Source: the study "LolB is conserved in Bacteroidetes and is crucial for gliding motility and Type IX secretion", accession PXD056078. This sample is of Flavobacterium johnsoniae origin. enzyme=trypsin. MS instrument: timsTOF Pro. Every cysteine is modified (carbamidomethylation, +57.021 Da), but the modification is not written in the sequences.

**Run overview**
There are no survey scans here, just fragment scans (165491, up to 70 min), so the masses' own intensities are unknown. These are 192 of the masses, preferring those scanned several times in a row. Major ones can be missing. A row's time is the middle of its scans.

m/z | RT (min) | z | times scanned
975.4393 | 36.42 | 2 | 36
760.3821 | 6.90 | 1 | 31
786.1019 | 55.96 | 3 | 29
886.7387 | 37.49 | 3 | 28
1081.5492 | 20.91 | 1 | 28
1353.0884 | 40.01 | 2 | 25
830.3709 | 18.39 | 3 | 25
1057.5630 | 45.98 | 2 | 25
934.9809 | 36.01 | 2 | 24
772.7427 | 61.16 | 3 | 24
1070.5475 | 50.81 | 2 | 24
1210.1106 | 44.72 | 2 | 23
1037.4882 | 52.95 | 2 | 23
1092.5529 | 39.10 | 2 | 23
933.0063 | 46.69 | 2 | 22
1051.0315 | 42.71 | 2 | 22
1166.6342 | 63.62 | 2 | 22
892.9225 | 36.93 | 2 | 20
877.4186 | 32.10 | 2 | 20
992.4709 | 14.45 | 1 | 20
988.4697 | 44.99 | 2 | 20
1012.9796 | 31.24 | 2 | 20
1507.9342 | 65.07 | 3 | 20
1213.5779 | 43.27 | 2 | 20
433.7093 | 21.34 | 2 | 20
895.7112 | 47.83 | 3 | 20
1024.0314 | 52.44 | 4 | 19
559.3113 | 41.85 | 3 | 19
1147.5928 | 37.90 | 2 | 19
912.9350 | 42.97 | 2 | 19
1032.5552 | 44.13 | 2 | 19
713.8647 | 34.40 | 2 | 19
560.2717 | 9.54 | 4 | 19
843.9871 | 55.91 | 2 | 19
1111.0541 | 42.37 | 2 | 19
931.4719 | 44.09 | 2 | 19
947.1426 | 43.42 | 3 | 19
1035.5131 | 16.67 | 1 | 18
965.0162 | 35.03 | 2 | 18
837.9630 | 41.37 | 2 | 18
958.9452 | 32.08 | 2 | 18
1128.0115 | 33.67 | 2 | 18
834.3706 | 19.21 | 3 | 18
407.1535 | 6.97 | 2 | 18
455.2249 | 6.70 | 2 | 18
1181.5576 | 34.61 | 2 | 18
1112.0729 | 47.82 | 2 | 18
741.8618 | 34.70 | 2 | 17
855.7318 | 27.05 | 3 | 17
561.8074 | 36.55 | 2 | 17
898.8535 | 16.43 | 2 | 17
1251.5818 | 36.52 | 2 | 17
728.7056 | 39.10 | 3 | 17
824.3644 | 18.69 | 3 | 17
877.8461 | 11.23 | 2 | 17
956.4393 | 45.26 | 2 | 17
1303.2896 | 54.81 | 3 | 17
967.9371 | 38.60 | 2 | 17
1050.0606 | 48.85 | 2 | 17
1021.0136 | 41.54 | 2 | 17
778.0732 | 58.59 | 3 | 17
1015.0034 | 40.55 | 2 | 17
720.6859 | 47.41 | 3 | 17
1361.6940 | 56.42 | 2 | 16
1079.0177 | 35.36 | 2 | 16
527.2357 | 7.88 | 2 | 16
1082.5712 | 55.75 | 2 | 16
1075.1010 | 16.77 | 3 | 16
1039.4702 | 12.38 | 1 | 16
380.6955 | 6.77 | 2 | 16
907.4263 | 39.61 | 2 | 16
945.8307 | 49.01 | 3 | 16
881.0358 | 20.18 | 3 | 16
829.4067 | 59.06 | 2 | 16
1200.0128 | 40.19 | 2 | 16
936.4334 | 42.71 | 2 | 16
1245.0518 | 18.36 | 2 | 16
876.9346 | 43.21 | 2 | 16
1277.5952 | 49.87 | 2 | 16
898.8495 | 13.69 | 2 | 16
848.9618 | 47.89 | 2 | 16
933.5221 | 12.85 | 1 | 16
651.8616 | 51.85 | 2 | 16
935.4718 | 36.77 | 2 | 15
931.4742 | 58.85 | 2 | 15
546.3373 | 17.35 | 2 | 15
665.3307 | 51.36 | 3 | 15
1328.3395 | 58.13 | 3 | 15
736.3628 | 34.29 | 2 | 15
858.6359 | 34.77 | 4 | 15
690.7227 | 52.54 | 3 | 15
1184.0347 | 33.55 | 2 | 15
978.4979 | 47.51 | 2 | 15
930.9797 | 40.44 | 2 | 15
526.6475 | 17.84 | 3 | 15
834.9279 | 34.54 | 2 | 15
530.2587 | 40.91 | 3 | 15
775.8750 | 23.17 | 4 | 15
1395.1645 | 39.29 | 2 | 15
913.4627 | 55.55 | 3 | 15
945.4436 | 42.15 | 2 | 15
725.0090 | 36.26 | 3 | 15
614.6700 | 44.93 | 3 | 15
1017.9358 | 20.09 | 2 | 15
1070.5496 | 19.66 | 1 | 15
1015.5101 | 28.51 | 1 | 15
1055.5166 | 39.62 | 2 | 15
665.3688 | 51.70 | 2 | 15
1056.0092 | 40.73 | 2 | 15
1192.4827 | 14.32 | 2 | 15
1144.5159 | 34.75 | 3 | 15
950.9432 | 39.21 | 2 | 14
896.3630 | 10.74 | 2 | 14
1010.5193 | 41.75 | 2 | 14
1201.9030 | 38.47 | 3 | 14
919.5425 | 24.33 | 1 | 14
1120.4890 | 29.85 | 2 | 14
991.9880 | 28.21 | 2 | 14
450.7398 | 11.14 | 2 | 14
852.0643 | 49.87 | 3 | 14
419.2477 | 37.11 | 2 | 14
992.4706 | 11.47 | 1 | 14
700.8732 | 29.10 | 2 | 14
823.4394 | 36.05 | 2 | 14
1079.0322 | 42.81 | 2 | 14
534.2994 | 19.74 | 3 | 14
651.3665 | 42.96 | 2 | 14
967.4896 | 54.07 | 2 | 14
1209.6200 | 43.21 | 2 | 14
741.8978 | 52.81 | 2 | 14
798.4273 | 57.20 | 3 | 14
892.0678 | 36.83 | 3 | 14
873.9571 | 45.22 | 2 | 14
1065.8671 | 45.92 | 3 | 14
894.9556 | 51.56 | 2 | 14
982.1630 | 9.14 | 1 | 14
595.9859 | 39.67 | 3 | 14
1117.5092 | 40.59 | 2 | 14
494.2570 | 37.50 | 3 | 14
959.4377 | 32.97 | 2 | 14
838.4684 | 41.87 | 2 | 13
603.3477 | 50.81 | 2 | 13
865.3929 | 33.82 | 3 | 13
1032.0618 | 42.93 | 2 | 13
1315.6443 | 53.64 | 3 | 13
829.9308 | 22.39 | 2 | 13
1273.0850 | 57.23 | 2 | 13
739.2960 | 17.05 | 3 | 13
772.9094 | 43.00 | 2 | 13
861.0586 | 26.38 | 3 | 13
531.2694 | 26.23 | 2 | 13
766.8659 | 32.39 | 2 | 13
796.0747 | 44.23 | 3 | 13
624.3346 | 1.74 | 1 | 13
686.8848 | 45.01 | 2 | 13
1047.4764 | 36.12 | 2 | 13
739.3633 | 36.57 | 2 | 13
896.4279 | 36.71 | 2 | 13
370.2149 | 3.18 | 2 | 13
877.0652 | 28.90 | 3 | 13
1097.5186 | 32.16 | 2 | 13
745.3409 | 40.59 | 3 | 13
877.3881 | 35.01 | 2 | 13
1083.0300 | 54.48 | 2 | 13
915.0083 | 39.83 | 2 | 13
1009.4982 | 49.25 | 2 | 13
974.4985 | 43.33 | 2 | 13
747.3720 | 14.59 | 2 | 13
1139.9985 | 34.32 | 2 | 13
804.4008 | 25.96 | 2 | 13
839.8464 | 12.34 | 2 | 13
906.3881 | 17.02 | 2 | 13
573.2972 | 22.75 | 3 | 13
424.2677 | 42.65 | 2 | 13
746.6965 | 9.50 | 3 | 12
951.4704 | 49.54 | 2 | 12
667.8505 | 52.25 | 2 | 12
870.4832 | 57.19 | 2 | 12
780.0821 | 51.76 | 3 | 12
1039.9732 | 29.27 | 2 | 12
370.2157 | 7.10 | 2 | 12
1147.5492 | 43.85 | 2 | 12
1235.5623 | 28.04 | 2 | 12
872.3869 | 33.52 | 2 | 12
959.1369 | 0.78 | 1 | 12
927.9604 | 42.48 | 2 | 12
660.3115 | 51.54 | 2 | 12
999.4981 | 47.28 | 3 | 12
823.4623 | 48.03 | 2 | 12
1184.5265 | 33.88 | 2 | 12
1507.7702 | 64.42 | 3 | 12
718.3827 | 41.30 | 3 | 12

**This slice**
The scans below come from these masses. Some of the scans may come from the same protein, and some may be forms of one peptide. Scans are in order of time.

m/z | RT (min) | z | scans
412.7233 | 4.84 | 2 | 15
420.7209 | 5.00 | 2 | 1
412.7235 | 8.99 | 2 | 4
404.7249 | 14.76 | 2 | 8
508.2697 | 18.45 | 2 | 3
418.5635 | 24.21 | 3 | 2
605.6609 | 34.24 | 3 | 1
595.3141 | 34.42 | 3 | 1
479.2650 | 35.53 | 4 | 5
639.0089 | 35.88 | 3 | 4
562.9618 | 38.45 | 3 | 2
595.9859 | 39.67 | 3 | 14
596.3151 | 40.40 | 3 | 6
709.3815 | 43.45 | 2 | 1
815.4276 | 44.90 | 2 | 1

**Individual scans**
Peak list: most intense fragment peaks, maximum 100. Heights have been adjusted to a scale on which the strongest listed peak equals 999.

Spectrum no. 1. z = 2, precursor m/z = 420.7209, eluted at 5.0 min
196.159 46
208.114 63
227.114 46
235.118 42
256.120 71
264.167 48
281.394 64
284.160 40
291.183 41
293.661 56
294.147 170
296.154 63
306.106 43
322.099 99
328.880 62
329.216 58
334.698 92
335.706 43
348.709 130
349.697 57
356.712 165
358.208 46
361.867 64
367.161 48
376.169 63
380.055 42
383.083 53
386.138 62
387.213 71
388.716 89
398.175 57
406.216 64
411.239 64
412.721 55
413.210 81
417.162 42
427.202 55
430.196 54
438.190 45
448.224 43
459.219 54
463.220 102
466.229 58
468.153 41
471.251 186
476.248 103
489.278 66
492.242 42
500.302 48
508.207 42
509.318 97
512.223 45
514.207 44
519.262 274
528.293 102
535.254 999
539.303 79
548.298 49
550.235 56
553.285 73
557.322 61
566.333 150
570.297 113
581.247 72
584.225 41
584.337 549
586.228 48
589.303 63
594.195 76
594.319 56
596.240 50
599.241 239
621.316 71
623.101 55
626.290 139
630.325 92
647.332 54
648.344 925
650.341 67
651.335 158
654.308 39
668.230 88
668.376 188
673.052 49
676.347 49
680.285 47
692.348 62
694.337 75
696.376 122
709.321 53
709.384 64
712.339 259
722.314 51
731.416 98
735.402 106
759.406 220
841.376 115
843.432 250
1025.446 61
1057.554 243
Best match: KISM[Oxidation]AM[Oxidation]K
Match confidence: 0.90
From: Small ribosomal subunit protein uS7 (rpsG, A5FMY4)
Assigned peaks:
y2: 294.147
y4: 512.223
y5: 599.241
y6: 712.339
b3: 329.216
b4: 476.248
b6: 694.337
y4-CH4SO: 448.224
y5-CH4SO: 535.254
y5-H2O: 581.247
b4-NH3: 459.219
b6-CH4SO: 630.325
parent-CH4SO 2+: 388.716

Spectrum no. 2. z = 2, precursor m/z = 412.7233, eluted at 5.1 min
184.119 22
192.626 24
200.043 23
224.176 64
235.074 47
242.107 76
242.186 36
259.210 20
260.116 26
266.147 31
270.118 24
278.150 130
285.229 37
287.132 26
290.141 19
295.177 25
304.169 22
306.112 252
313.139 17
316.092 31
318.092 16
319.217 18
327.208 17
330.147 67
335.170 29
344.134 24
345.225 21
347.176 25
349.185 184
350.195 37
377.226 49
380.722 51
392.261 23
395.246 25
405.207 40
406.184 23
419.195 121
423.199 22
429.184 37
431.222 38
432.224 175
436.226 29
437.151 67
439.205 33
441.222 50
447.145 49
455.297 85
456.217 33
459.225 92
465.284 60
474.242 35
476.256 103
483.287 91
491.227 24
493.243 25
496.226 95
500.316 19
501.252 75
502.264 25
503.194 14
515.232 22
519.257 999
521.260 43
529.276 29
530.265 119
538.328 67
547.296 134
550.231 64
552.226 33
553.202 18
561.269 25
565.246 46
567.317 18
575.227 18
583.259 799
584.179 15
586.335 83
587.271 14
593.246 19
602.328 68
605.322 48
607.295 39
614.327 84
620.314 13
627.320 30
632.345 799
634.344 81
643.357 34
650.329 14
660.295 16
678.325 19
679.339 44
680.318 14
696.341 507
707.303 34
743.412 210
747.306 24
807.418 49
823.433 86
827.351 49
Compared with scan 1, the neutral mass is about 16.00 Da lighter. Recurring here: scan 1's b4. Shifted by that mass: scan 1's y2 to 278.150, y4 to 496.226, y5 to 583.259, y6 to 696.341.
Best match: KISM[Oxidation]AMK
Match confidence: 0.99
From: Small ribosomal subunit protein uS7 (rpsG, A5FMY4)
Assigned peaks:
y2: 278.150
y3: 349.185
y4: 496.226
y5: 583.259
y6: 696.341
b2: 242.186
b4: 476.256
b5: 547.296
b6: 678.325
y4-CH4SO: 432.224
y5-CH4SO: 519.257
y5-H2O: 565.246
y6-CH4SO: 632.345
b2-H2O: 224.176
b4-NH3: 459.225
b5-H2O: 529.276
b5-NH3: 530.265
parent-CH4SO 2+: 380.722
int(SM[Oxidation]A): 306.112
int(ISM[Oxidation]A): 419.195
int(SM[Oxidation]AM): 437.151

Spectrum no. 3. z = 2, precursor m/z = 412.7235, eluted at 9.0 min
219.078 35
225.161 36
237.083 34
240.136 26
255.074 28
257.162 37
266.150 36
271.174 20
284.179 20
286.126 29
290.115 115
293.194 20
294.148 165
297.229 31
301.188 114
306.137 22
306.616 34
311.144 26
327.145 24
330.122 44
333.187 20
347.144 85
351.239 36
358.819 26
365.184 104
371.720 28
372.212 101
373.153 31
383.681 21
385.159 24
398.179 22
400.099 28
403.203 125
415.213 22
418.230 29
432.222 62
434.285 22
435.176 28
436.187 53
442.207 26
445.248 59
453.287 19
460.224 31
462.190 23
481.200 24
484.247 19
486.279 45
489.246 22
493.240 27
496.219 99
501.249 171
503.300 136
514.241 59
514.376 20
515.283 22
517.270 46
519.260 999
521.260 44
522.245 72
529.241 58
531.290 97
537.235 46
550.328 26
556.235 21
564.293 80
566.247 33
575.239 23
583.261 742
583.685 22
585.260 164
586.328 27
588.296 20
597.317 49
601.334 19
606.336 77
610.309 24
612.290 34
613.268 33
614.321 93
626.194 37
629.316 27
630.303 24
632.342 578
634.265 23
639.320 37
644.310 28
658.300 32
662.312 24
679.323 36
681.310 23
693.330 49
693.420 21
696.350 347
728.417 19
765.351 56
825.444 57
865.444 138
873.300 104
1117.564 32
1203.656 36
Same precursor as scan 2, but 4 min later. A modification may sit on another residue here, which would move the fragments between the two sites. The peaks in common include scan 2's y4, y5 and y6.
Best match: KISMAM[Oxidation]K
Match confidence: 0.99
From: Small ribosomal subunit protein uS7 (rpsG, A5FMY4)
Assigned peaks:
y2: 294.148
y3: 365.184
y4: 496.219
y5: 583.261
y6: 696.350
b5: 531.290
b5 2+: 266.150
y3-CH4SO: 301.188
y5-CH4SO: 519.260
y6-CH4SO: 632.342
y6-NH3: 679.323
b2-NH3: 225.161
a5: 503.300
int(SMA): 290.115

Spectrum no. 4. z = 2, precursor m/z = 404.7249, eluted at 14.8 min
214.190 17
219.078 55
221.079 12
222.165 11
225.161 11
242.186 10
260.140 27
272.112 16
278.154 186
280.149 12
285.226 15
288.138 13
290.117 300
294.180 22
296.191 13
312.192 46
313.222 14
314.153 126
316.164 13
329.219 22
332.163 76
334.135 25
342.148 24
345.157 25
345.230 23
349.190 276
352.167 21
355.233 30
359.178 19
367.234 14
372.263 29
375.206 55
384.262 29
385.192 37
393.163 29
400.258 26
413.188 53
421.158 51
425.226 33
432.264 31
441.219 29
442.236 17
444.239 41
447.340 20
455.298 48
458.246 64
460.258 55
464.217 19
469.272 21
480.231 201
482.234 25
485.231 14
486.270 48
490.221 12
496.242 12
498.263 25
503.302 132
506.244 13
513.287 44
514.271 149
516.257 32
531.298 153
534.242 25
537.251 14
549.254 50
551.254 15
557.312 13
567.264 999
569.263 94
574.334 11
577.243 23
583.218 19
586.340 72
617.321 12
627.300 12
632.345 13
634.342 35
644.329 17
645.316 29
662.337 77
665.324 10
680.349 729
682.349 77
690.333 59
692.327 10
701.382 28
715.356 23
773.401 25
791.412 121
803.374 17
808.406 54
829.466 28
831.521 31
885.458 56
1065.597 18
Compared with scan 2, this peptide measures about 16.00 Da lighter. Recurring here: that scan's b2, y2 and y3. Shifted by that mass: scan 2's b4 to 460.258, b5 to 531.298, b6 to 662.337, y4 to 480.231, y5 to 567.264.
Best match: KISMAMK
Match confidence: 0.99
From: Small ribosomal subunit protein uS7 (rpsG, A5FMY4)
Assigned peaks:
y2: 278.154
y3: 349.190
y4: 480.231
y5: 567.264
y6: 680.349
b2: 242.186
b3: 329.219
b4: 460.258
b5: 531.298
b6: 662.337
y3-NH3: 332.163
y5-H2O: 549.254
b2-NH3: 225.161
b3-NH3: 312.192
b5-H2O: 513.287
b5-NH3: 514.271
b6-H2O: 644.329
b6-NH3: 645.316
a2: 214.190
a4: 432.264
a5: 503.302
a6: 634.342
int(SM): 219.078
int(SMA): 290.117
int(SMAM): 421.158

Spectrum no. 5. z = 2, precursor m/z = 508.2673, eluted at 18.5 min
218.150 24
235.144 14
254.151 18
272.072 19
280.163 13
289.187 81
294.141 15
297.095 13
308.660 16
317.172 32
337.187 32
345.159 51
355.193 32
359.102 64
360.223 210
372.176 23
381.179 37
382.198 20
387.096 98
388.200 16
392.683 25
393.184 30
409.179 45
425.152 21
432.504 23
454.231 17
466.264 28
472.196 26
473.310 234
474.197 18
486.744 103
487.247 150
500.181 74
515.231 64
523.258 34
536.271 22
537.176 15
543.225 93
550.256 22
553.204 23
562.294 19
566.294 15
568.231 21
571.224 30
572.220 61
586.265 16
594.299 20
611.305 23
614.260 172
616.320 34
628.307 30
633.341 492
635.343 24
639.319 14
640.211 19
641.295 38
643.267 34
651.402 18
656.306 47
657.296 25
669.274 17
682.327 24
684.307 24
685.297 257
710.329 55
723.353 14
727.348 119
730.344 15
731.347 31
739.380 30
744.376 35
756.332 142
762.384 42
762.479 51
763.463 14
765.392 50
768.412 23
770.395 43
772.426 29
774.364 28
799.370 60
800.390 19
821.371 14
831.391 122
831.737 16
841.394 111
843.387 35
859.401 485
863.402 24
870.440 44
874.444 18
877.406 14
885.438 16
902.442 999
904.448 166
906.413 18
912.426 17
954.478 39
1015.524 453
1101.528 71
Best match: LAS[Dehydrated]ECLAAAK
Match confidence: 0.90
From: Small ribosomal subunit protein uS7 (rpsG, A5FMY4)
Assigned peaks:
y2: 218.150
y3: 289.187
y4: 360.223
y5: 473.310
y6: 633.341
y6 2+: 317.172
y7: 762.384
y9: 902.442
b3: 254.151
b5: 543.225
b6: 656.306
b7: 727.348
y6-NH3: 616.320
y6-NH3 2+: 308.660
y7-H2O: 744.376
a5: 515.231
parent: 1015.524
int(CLA): 345.159
int(S[Dehydrated]EC): 359.102

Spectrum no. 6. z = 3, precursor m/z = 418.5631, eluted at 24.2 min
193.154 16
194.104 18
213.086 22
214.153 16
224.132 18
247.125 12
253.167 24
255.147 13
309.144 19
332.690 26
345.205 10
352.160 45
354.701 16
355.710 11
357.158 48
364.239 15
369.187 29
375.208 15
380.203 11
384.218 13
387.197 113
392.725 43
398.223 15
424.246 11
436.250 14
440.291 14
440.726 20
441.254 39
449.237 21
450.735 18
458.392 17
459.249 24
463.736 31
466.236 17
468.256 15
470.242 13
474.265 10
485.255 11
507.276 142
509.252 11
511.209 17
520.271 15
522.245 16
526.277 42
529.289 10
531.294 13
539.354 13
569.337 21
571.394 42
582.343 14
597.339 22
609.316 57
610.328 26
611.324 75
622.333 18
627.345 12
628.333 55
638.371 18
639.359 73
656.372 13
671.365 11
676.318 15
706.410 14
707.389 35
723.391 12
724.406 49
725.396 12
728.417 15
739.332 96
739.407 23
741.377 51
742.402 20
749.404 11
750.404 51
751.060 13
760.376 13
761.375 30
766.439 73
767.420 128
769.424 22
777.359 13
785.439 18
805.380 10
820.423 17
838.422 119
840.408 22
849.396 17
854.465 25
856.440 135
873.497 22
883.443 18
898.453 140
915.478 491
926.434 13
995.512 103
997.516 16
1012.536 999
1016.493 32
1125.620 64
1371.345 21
Best match: QIPMQIRPDR
Match confidence: 0.99
From: Small ribosomal subunit protein uS7 (rpsG, A5FMY4)
Assigned peaks:
y3: 387.197
y3 2+: 194.104
y6 2+: 392.725
y7: 915.478
y8: 1012.536
y9: 1125.620
b4: 470.242
y3-H2O: 369.187
y4-NH3: 526.277
y5-H2O: 638.371
y5-NH3: 639.359
y6-H2O: 766.439
y6-NH3: 767.420
y6-NH3 2+: 384.218
y7-NH3: 898.453
y7-H2O 2+: 449.237
y8-NH3: 995.512
b8-NH3 2+: 474.265
a2: 214.153
parent 2+: 627.345
int(PD): 213.086
int(PMQ): 357.158
int(MQIR): 529.289
int(PMQIRP): 723.391

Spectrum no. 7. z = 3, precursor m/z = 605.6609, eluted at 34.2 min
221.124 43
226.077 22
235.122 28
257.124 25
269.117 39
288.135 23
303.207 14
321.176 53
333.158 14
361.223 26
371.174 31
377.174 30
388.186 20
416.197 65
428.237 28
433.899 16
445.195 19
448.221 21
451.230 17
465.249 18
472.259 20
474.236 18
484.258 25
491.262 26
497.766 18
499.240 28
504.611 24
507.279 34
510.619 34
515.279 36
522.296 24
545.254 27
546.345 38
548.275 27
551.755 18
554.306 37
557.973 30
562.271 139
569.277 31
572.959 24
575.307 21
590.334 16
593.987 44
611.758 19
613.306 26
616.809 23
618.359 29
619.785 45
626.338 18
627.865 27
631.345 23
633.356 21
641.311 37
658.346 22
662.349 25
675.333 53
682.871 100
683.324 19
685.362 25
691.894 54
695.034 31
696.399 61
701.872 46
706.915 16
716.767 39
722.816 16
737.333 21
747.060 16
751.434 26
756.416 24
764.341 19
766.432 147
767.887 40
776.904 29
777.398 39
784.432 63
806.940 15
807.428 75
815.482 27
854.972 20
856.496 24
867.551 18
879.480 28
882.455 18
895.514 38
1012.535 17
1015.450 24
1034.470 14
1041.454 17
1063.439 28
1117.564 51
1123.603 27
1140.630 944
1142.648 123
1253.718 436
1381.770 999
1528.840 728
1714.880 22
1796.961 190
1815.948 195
Best match: GGATFQIPMQIRPDRK
Match confidence: 0.85
From: Small ribosomal subunit protein uS7 (rpsG, A5FMY4)
Assigned peaks:
y8 2+: 522.296
y9: 1140.630
y10: 1253.718
y11: 1381.770
y12: 1528.840
y15 2+: 879.480
b6: 562.271
y7-NH3: 895.514
y9-NH3: 1123.603
y10-H2O 2+: 618.359
y11-NH3 2+: 682.871
y12-NH3 2+: 756.416
y13-NH3 2+: 806.940
b5-H2O: 416.197
int(ATFQ): 448.221

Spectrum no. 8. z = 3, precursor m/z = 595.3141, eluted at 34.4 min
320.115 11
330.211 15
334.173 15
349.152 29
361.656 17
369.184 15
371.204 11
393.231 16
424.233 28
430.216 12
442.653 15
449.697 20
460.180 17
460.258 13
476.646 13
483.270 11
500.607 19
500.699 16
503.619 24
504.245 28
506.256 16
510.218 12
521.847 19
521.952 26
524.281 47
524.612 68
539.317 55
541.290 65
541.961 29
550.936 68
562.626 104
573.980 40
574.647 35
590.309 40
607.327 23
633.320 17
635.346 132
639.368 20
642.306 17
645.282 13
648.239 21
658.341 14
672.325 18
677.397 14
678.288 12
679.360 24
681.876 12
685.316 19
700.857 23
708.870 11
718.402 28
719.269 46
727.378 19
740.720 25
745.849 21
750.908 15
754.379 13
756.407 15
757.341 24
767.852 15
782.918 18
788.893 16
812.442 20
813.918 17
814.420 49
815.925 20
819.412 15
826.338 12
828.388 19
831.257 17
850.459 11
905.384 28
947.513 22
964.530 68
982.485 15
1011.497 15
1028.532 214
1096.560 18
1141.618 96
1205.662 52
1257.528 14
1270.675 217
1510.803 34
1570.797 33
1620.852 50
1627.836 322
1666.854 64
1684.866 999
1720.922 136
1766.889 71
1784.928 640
Best match: VGGAT[Dehydrated]FQIPM[Oxidation]QIRPDR
Match confidence: 0.35
From: Small ribosomal subunit protein uS7 (rpsG, A5FMY4), if the peptide is right
Assigned peaks:
y8: 1028.532
y9: 1141.618
y10 2+: 635.346
y11 2+: 708.870
y13: 1570.797
y13 3+: 524.281
y14: 1627.836
y14 2+: 814.420
y15: 1684.866
b8: 756.407
y3-H2O: 369.184
y5-NH3: 639.368
y8-CH4SO: 964.530
y8-NH3: 1011.497
y8-NH3 2+: 506.256
y15-CH4SO: 1620.852
y15-H2O: 1666.854
b10-H2O: 982.485
parent-CH4SO 3+: 573.980
y13 3+ M+1: 524.612

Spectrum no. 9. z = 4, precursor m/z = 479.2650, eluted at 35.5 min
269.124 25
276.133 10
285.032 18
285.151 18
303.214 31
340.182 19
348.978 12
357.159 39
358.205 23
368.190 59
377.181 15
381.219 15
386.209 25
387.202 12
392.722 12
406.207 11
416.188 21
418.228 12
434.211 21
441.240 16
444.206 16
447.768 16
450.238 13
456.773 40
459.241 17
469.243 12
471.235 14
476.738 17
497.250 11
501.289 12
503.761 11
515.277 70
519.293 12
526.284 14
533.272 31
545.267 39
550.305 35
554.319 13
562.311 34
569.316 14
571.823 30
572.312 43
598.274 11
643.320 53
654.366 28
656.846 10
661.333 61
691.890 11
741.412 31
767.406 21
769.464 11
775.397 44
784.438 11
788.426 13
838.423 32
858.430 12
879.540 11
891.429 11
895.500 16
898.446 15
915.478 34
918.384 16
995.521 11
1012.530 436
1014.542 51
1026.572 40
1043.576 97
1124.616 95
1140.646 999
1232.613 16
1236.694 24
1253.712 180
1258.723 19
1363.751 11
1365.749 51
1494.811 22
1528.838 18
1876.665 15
Compared with scan 7, the neutral mass is about 99.07 Da heavier. Recurring here: scan 7's y9, y10 and y12. Moved by the same mass: scan 7's b6 to 661.333 (b7 here).
Best match: VGGATFQIPMQIRPDRK
Match confidence: 0.99
From: Small ribosomal subunit protein uS7 (rpsG, A5FMY4)
Assigned peaks:
y2: 303.214
y7 2+: 456.773
y8: 1043.576
y9: 1140.646
y10: 1253.712
y12: 1528.838
b4: 285.151
b5: 386.209
b6: 533.272
b7: 661.333
y5-NH3: 654.366
y7-NH3: 895.500
y7-H2O 2+: 447.768
y9-NH3 2+: 562.311
y10-NH3: 1236.694
y11-H2O: 1363.751
b5-H2O: 368.190
b7-H2O: 643.320
int(FQ): 276.133
int(PMQ): 357.159
int(TFQ): 377.181

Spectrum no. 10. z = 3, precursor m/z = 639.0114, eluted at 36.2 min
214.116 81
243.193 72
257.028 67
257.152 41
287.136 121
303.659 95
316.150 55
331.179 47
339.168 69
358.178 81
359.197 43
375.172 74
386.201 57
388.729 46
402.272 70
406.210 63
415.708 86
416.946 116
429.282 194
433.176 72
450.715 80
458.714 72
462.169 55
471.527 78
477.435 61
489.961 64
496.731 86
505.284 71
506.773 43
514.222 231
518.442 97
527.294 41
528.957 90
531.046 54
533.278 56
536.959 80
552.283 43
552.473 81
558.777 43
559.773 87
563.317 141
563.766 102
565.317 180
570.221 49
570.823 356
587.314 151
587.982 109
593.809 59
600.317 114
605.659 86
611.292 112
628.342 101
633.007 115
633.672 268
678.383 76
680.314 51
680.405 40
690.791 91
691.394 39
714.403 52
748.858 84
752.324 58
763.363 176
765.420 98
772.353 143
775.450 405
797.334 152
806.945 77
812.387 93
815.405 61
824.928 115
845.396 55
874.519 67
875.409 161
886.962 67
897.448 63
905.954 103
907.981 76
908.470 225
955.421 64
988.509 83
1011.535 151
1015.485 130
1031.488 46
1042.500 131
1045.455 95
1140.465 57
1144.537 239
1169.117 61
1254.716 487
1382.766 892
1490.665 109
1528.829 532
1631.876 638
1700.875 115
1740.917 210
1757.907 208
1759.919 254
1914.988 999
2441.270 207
Best match: no confident match

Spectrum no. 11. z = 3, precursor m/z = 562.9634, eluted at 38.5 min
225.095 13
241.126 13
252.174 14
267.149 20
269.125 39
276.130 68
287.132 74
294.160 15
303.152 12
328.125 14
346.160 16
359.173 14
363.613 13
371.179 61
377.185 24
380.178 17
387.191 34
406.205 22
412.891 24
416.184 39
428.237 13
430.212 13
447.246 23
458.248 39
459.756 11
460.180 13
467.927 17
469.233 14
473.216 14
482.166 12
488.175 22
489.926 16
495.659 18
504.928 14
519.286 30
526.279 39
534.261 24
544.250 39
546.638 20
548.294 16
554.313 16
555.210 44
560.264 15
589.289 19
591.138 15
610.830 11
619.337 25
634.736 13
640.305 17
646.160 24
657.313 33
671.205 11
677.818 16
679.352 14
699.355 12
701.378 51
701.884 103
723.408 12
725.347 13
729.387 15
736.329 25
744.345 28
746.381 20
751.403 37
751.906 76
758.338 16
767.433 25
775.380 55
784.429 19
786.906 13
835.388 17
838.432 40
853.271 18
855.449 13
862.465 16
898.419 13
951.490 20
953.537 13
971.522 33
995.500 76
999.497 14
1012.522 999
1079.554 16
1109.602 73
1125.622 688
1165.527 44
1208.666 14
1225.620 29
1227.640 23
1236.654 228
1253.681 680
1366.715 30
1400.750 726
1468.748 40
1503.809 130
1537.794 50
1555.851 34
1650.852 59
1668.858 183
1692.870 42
Relative to scan 7, the neutral mass is about 128.09 Da lighter. Moved by the same mass, divided by the ion's charge: scan 7's y8 2+ to 458.248 (y7 2+ here), y9 to 1012.522 (y8 here), y10 to 1125.622 (y9 here), y11 to 1253.681 (y10 here), y12 to 1400.750 (y11 here).
Best match: GGATFQIPMQIRPDR
Match confidence: 0.99
From: Small ribosomal subunit protein uS7 (rpsG, A5FMY4)
Assigned peaks:
y3: 387.191
y6: 784.429
y7 2+: 458.248
y8: 1012.522
y9: 1125.622
y10: 1253.681
y11: 1400.750
y12 2+: 751.403
y13 2+: 786.906
b4: 287.132
y4-NH3: 526.279
y8-NH3: 995.500
y9-H2O 2+: 554.313
y10-NH3: 1236.654
b4-H2O: 269.125
b6-H2O: 544.250

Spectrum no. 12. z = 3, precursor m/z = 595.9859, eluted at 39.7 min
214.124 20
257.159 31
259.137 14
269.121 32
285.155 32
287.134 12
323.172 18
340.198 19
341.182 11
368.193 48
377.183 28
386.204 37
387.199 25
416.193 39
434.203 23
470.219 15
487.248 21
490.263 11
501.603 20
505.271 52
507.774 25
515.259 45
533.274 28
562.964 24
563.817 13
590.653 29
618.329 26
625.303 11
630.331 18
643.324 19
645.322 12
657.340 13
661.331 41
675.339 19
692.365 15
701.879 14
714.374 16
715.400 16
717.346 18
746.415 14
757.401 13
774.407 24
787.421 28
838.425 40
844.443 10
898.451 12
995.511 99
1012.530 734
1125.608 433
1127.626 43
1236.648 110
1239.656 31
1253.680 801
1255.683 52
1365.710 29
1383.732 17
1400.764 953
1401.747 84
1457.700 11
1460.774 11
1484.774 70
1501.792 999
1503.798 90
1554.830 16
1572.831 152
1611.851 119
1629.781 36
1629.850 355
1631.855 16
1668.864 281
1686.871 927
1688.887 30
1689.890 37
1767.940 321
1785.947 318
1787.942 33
Against scan 11, the neutral mass is about 99.07 Da heavier. Shared peaks include scan 11's y3, y8, y9 and y10. Moved by the same mass: that scan's b4 to 386.204 (b5 here).
Best match: VGGATFQIPMQIRPDR
Match confidence: 0.99
From: Small ribosomal subunit protein uS7 (rpsG, A5FMY4)
Assigned peaks:
y3: 387.199
y8: 1012.530
y9: 1125.608
y10: 1253.680
y12: 1501.792
y13: 1572.831
y14: 1629.850
y15: 1686.871
y15 3+: 562.964
b4: 285.155
b5: 386.204
b6: 533.274
b7: 661.331
b8: 774.407
y7-NH3: 898.451
y8-NH3: 995.511
y10-NH3: 1236.648
y11-NH3: 1383.732
y11-NH3 2+: 692.365
y12-NH3: 1484.774
y13-H2O: 1554.830
y15-H2O: 1668.864
b5-H2O: 368.193
b6-H2O: 515.259
b7-H2O: 643.324
a4: 257.159
a8: 746.415
parent: 1785.947
int(GGAT): 287.134
int(TFQ): 377.183
int(TFQI): 490.263

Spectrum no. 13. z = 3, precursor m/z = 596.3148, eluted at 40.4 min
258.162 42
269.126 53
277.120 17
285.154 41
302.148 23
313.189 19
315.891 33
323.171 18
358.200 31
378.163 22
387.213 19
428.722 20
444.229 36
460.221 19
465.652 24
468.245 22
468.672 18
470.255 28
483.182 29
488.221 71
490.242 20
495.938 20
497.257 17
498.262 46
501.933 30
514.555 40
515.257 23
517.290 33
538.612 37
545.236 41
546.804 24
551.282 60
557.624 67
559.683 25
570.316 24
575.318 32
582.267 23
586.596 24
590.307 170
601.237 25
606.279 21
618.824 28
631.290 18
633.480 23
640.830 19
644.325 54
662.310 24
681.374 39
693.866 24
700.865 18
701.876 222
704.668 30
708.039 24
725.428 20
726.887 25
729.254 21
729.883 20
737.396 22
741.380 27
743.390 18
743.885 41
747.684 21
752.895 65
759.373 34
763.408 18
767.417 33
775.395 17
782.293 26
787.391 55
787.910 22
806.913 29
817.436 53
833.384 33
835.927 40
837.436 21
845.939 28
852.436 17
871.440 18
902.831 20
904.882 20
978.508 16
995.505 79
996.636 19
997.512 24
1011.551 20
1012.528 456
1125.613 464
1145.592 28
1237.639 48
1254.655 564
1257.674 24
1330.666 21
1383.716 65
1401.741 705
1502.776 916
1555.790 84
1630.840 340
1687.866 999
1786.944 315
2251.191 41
Relative to scan 12, the neutral mass is about 0.99 Da heavier. Recurring here: that scan's b4, y8 and y9. Shifted by that mass: that scan's b7 to 662.310, b8 to 775.395, y10 to 1254.655, y12 to 1502.776, y14 to 1630.840.
Best match: VGGATFQ[Deamidated]IPMQIRPDR
Match confidence: 0.99
From: Small ribosomal subunit protein uS7 (rpsG, A5FMY4)
Assigned peaks:
y8: 1012.528
y9: 1125.613
y10: 1254.655
y11: 1401.741
y12: 1502.776
y14: 1630.840
y15: 1687.866
b4: 285.154
b7: 662.310
b8: 775.395
b13 2+: 700.865
b15 2+: 806.913
y6-NH3: 767.417
y8-NH3: 995.505
y8-NH3 2+: 498.262
y10-NH3: 1237.639
y10-H2O 2+: 618.824
y12-NH3 2+: 743.390
y13-H2O: 1555.790
y15-NH3 2+: 835.927
b6-H2O: 515.257
b13-NH3: 1383.716
parent-H2O 3+: 590.307
int(TFQ[Deamidated]): 378.163

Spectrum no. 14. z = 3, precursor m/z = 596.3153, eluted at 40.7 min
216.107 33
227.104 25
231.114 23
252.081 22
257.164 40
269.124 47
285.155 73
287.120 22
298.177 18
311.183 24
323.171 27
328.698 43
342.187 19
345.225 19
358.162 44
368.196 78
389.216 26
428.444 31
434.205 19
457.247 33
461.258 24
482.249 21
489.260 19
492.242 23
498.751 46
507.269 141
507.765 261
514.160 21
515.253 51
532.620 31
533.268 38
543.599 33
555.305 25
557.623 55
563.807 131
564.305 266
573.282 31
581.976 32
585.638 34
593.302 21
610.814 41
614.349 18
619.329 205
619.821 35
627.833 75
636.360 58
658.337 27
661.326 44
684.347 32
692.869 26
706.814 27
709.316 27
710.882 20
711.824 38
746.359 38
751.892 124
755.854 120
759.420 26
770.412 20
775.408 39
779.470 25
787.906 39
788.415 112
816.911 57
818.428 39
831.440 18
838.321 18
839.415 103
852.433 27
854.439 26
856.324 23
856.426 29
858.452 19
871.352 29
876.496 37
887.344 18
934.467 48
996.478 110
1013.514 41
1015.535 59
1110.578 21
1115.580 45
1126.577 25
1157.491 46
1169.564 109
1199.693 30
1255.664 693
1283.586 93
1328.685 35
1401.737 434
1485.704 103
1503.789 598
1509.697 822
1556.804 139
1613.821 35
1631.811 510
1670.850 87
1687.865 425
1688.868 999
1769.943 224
Same precursor as scan 13 and at about the same time. A modification may sit on another residue here, which would move the fragments between the two sites. The peaks in common include scan 13's b4, y11 and y15.
Best match: VGGATFQIPMQ[Deamidated]IRPDR
Match confidence: 0.80
From: Small ribosomal subunit protein uS7 (rpsG, A5FMY4), if the peptide is right
Assigned peaks:
y5 2+: 328.698
y8: 1013.514
y8 2+: 507.269
y9 2+: 563.807
y10 2+: 627.833
y11: 1401.737
y12 2+: 751.892
y15: 1687.865
b4: 285.155
b6: 533.268
b7: 661.326
y8-NH3: 996.478
y8-NH3 2+: 498.751
y10-NH3 2+: 619.329
y11-NH3 2+: 692.869
y13-NH3: 1556.804
y14-NH3: 1613.821
y15-NH3: 1670.850
b5-H2O: 368.196
b6-H2O: 515.253
b9-NH3: 854.439
int(IPM): 342.187
int(FQI): 389.216

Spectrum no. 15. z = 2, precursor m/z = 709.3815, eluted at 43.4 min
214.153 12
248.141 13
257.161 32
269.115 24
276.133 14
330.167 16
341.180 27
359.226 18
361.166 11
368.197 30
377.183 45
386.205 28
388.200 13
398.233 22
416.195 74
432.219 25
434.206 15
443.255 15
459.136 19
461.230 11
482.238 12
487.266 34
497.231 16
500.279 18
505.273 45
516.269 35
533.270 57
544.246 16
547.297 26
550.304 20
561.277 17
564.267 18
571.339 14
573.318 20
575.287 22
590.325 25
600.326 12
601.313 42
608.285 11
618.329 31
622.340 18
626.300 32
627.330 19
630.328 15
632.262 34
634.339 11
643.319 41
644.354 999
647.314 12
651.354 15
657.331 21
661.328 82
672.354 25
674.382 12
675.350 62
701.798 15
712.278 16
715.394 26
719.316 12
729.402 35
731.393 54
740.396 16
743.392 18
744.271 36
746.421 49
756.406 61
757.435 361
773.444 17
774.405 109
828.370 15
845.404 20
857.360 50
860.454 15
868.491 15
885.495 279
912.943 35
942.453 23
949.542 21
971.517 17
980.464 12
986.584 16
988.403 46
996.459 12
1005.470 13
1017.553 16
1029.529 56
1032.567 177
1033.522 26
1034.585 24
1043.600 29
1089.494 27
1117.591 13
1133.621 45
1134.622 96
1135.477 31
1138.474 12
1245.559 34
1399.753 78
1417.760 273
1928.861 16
Compared with scan 12, the neutral mass is about 368.19 Da lighter. Shared peaks include scan 12's b5, b6, b7 and b8. Shifted by that mass: that scan's y8 to 644.354 (y5 here), y9 to 757.435 (y6 here), y10 to 885.495 (y7 here), y12 to 1133.621 (y9 here).
Best match: VGGATFQIPMQIR
Match confidence: 0.99
From: Small ribosomal subunit protein uS7 (rpsG, A5FMY4)
Assigned peaks:
y4: 547.297
y5: 644.354
y6: 757.435
y7: 885.495
y7 2+: 443.255
y8: 1032.567
y9: 1133.621
b5: 386.205
b6: 533.270
b7: 661.328
b8: 774.405
y5-NH3: 627.330
y11-H2O 2+: 622.340
b5-H2O: 368.197
b7-H2O: 643.319
b8-H2O: 756.406
a6: 505.273
a8: 746.421
parent: 1417.760
int(FQ-CO): 248.141
int(FQ): 276.133
int(TFQ): 377.183

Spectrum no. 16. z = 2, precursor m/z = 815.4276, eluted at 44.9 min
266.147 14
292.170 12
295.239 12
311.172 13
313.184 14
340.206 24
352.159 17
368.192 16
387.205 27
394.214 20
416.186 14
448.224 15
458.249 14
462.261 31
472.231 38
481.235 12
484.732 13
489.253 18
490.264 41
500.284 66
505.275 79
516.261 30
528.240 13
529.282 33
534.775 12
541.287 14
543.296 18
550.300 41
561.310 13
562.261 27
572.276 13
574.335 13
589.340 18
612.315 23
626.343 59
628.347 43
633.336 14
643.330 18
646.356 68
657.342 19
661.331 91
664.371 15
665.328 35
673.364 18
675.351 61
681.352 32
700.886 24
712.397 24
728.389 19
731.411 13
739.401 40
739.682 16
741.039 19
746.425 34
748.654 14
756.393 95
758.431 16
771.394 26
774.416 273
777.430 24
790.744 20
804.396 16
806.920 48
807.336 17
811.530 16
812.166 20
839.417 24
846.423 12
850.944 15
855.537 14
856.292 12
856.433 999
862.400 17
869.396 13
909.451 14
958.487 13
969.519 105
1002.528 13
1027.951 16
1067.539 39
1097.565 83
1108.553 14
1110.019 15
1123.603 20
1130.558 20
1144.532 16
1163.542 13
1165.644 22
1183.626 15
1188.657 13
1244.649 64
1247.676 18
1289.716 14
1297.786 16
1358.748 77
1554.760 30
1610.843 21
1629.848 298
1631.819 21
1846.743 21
Relative to scan 12, the neutral mass is about 156.10 Da lighter. Recurring here: scan 12's b7 and b8. Shifted by that mass: scan 12's y8 to 856.433 (y7 here), y9 to 969.519 (y8 here), y10 to 1097.565 (y9 here).
Best match: VGGATFQIPMQIRPD
Match confidence: 0.99
From: Small ribosomal subunit protein uS7 (rpsG, A5FMY4)
Assigned peaks:
y3: 387.205
y4: 500.284
y5: 628.347
y7: 856.433
y8: 969.519
y9: 1097.565
y10: 1244.649
b7: 661.331
b8: 774.416
b11: 1130.558
y7-NH3: 839.417
b5-H2O: 368.192
b7-H2O: 643.330
a7: 633.336
a8: 746.425
parent-NH3 2+: 806.920
parent: 1629.848
int(TFQI): 490.264
int(PMQIR): 626.343

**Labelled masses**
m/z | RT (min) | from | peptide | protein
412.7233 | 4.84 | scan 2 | KISM[Oxidation]AMK | rpsG
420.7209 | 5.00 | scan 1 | KISM[Oxidation]AM[Oxidation]K | rpsG
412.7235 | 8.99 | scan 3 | KISMAM[Oxidation]K | rpsG
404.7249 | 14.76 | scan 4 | KISMAMK | rpsG
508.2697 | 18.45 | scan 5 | LAS[Dehydrated]ECLAAAK | rpsG
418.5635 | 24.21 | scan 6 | QIPMQIRPDR | rpsG
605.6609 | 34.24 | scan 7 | GGATFQIPMQIRPDRK | rpsG
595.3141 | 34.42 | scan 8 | VGGAT[Dehydrated]FQIPM[Oxidation]QIRPDR (only a guess) | rpsG, if the peptide is right
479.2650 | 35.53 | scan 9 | VGGATFQIPMQIRPDRK | rpsG
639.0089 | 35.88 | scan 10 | no label | -
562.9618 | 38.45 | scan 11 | GGATFQIPMQIRPDR | rpsG
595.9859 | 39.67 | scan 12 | VGGATFQIPMQIRPDR | rpsG
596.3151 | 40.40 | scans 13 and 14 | VGGATFQ[Deamidated]IPMQIRPDR | rpsG
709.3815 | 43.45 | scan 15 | VGGATFQIPMQIR | rpsG
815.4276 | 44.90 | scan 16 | VGGATFQIPMQIRPD | rpsG

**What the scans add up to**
- Scans 1, 2, 3, 4, 5, 6, 7, 9, 11, 12, 13, 15 and 16: 9 peptides of Small ribosomal subunit protein uS7 (rpsG, A5FMY4). These scans cover residues 82-104 and 122-131 of its 158 residues. Scans 8 and 14 may belong here too.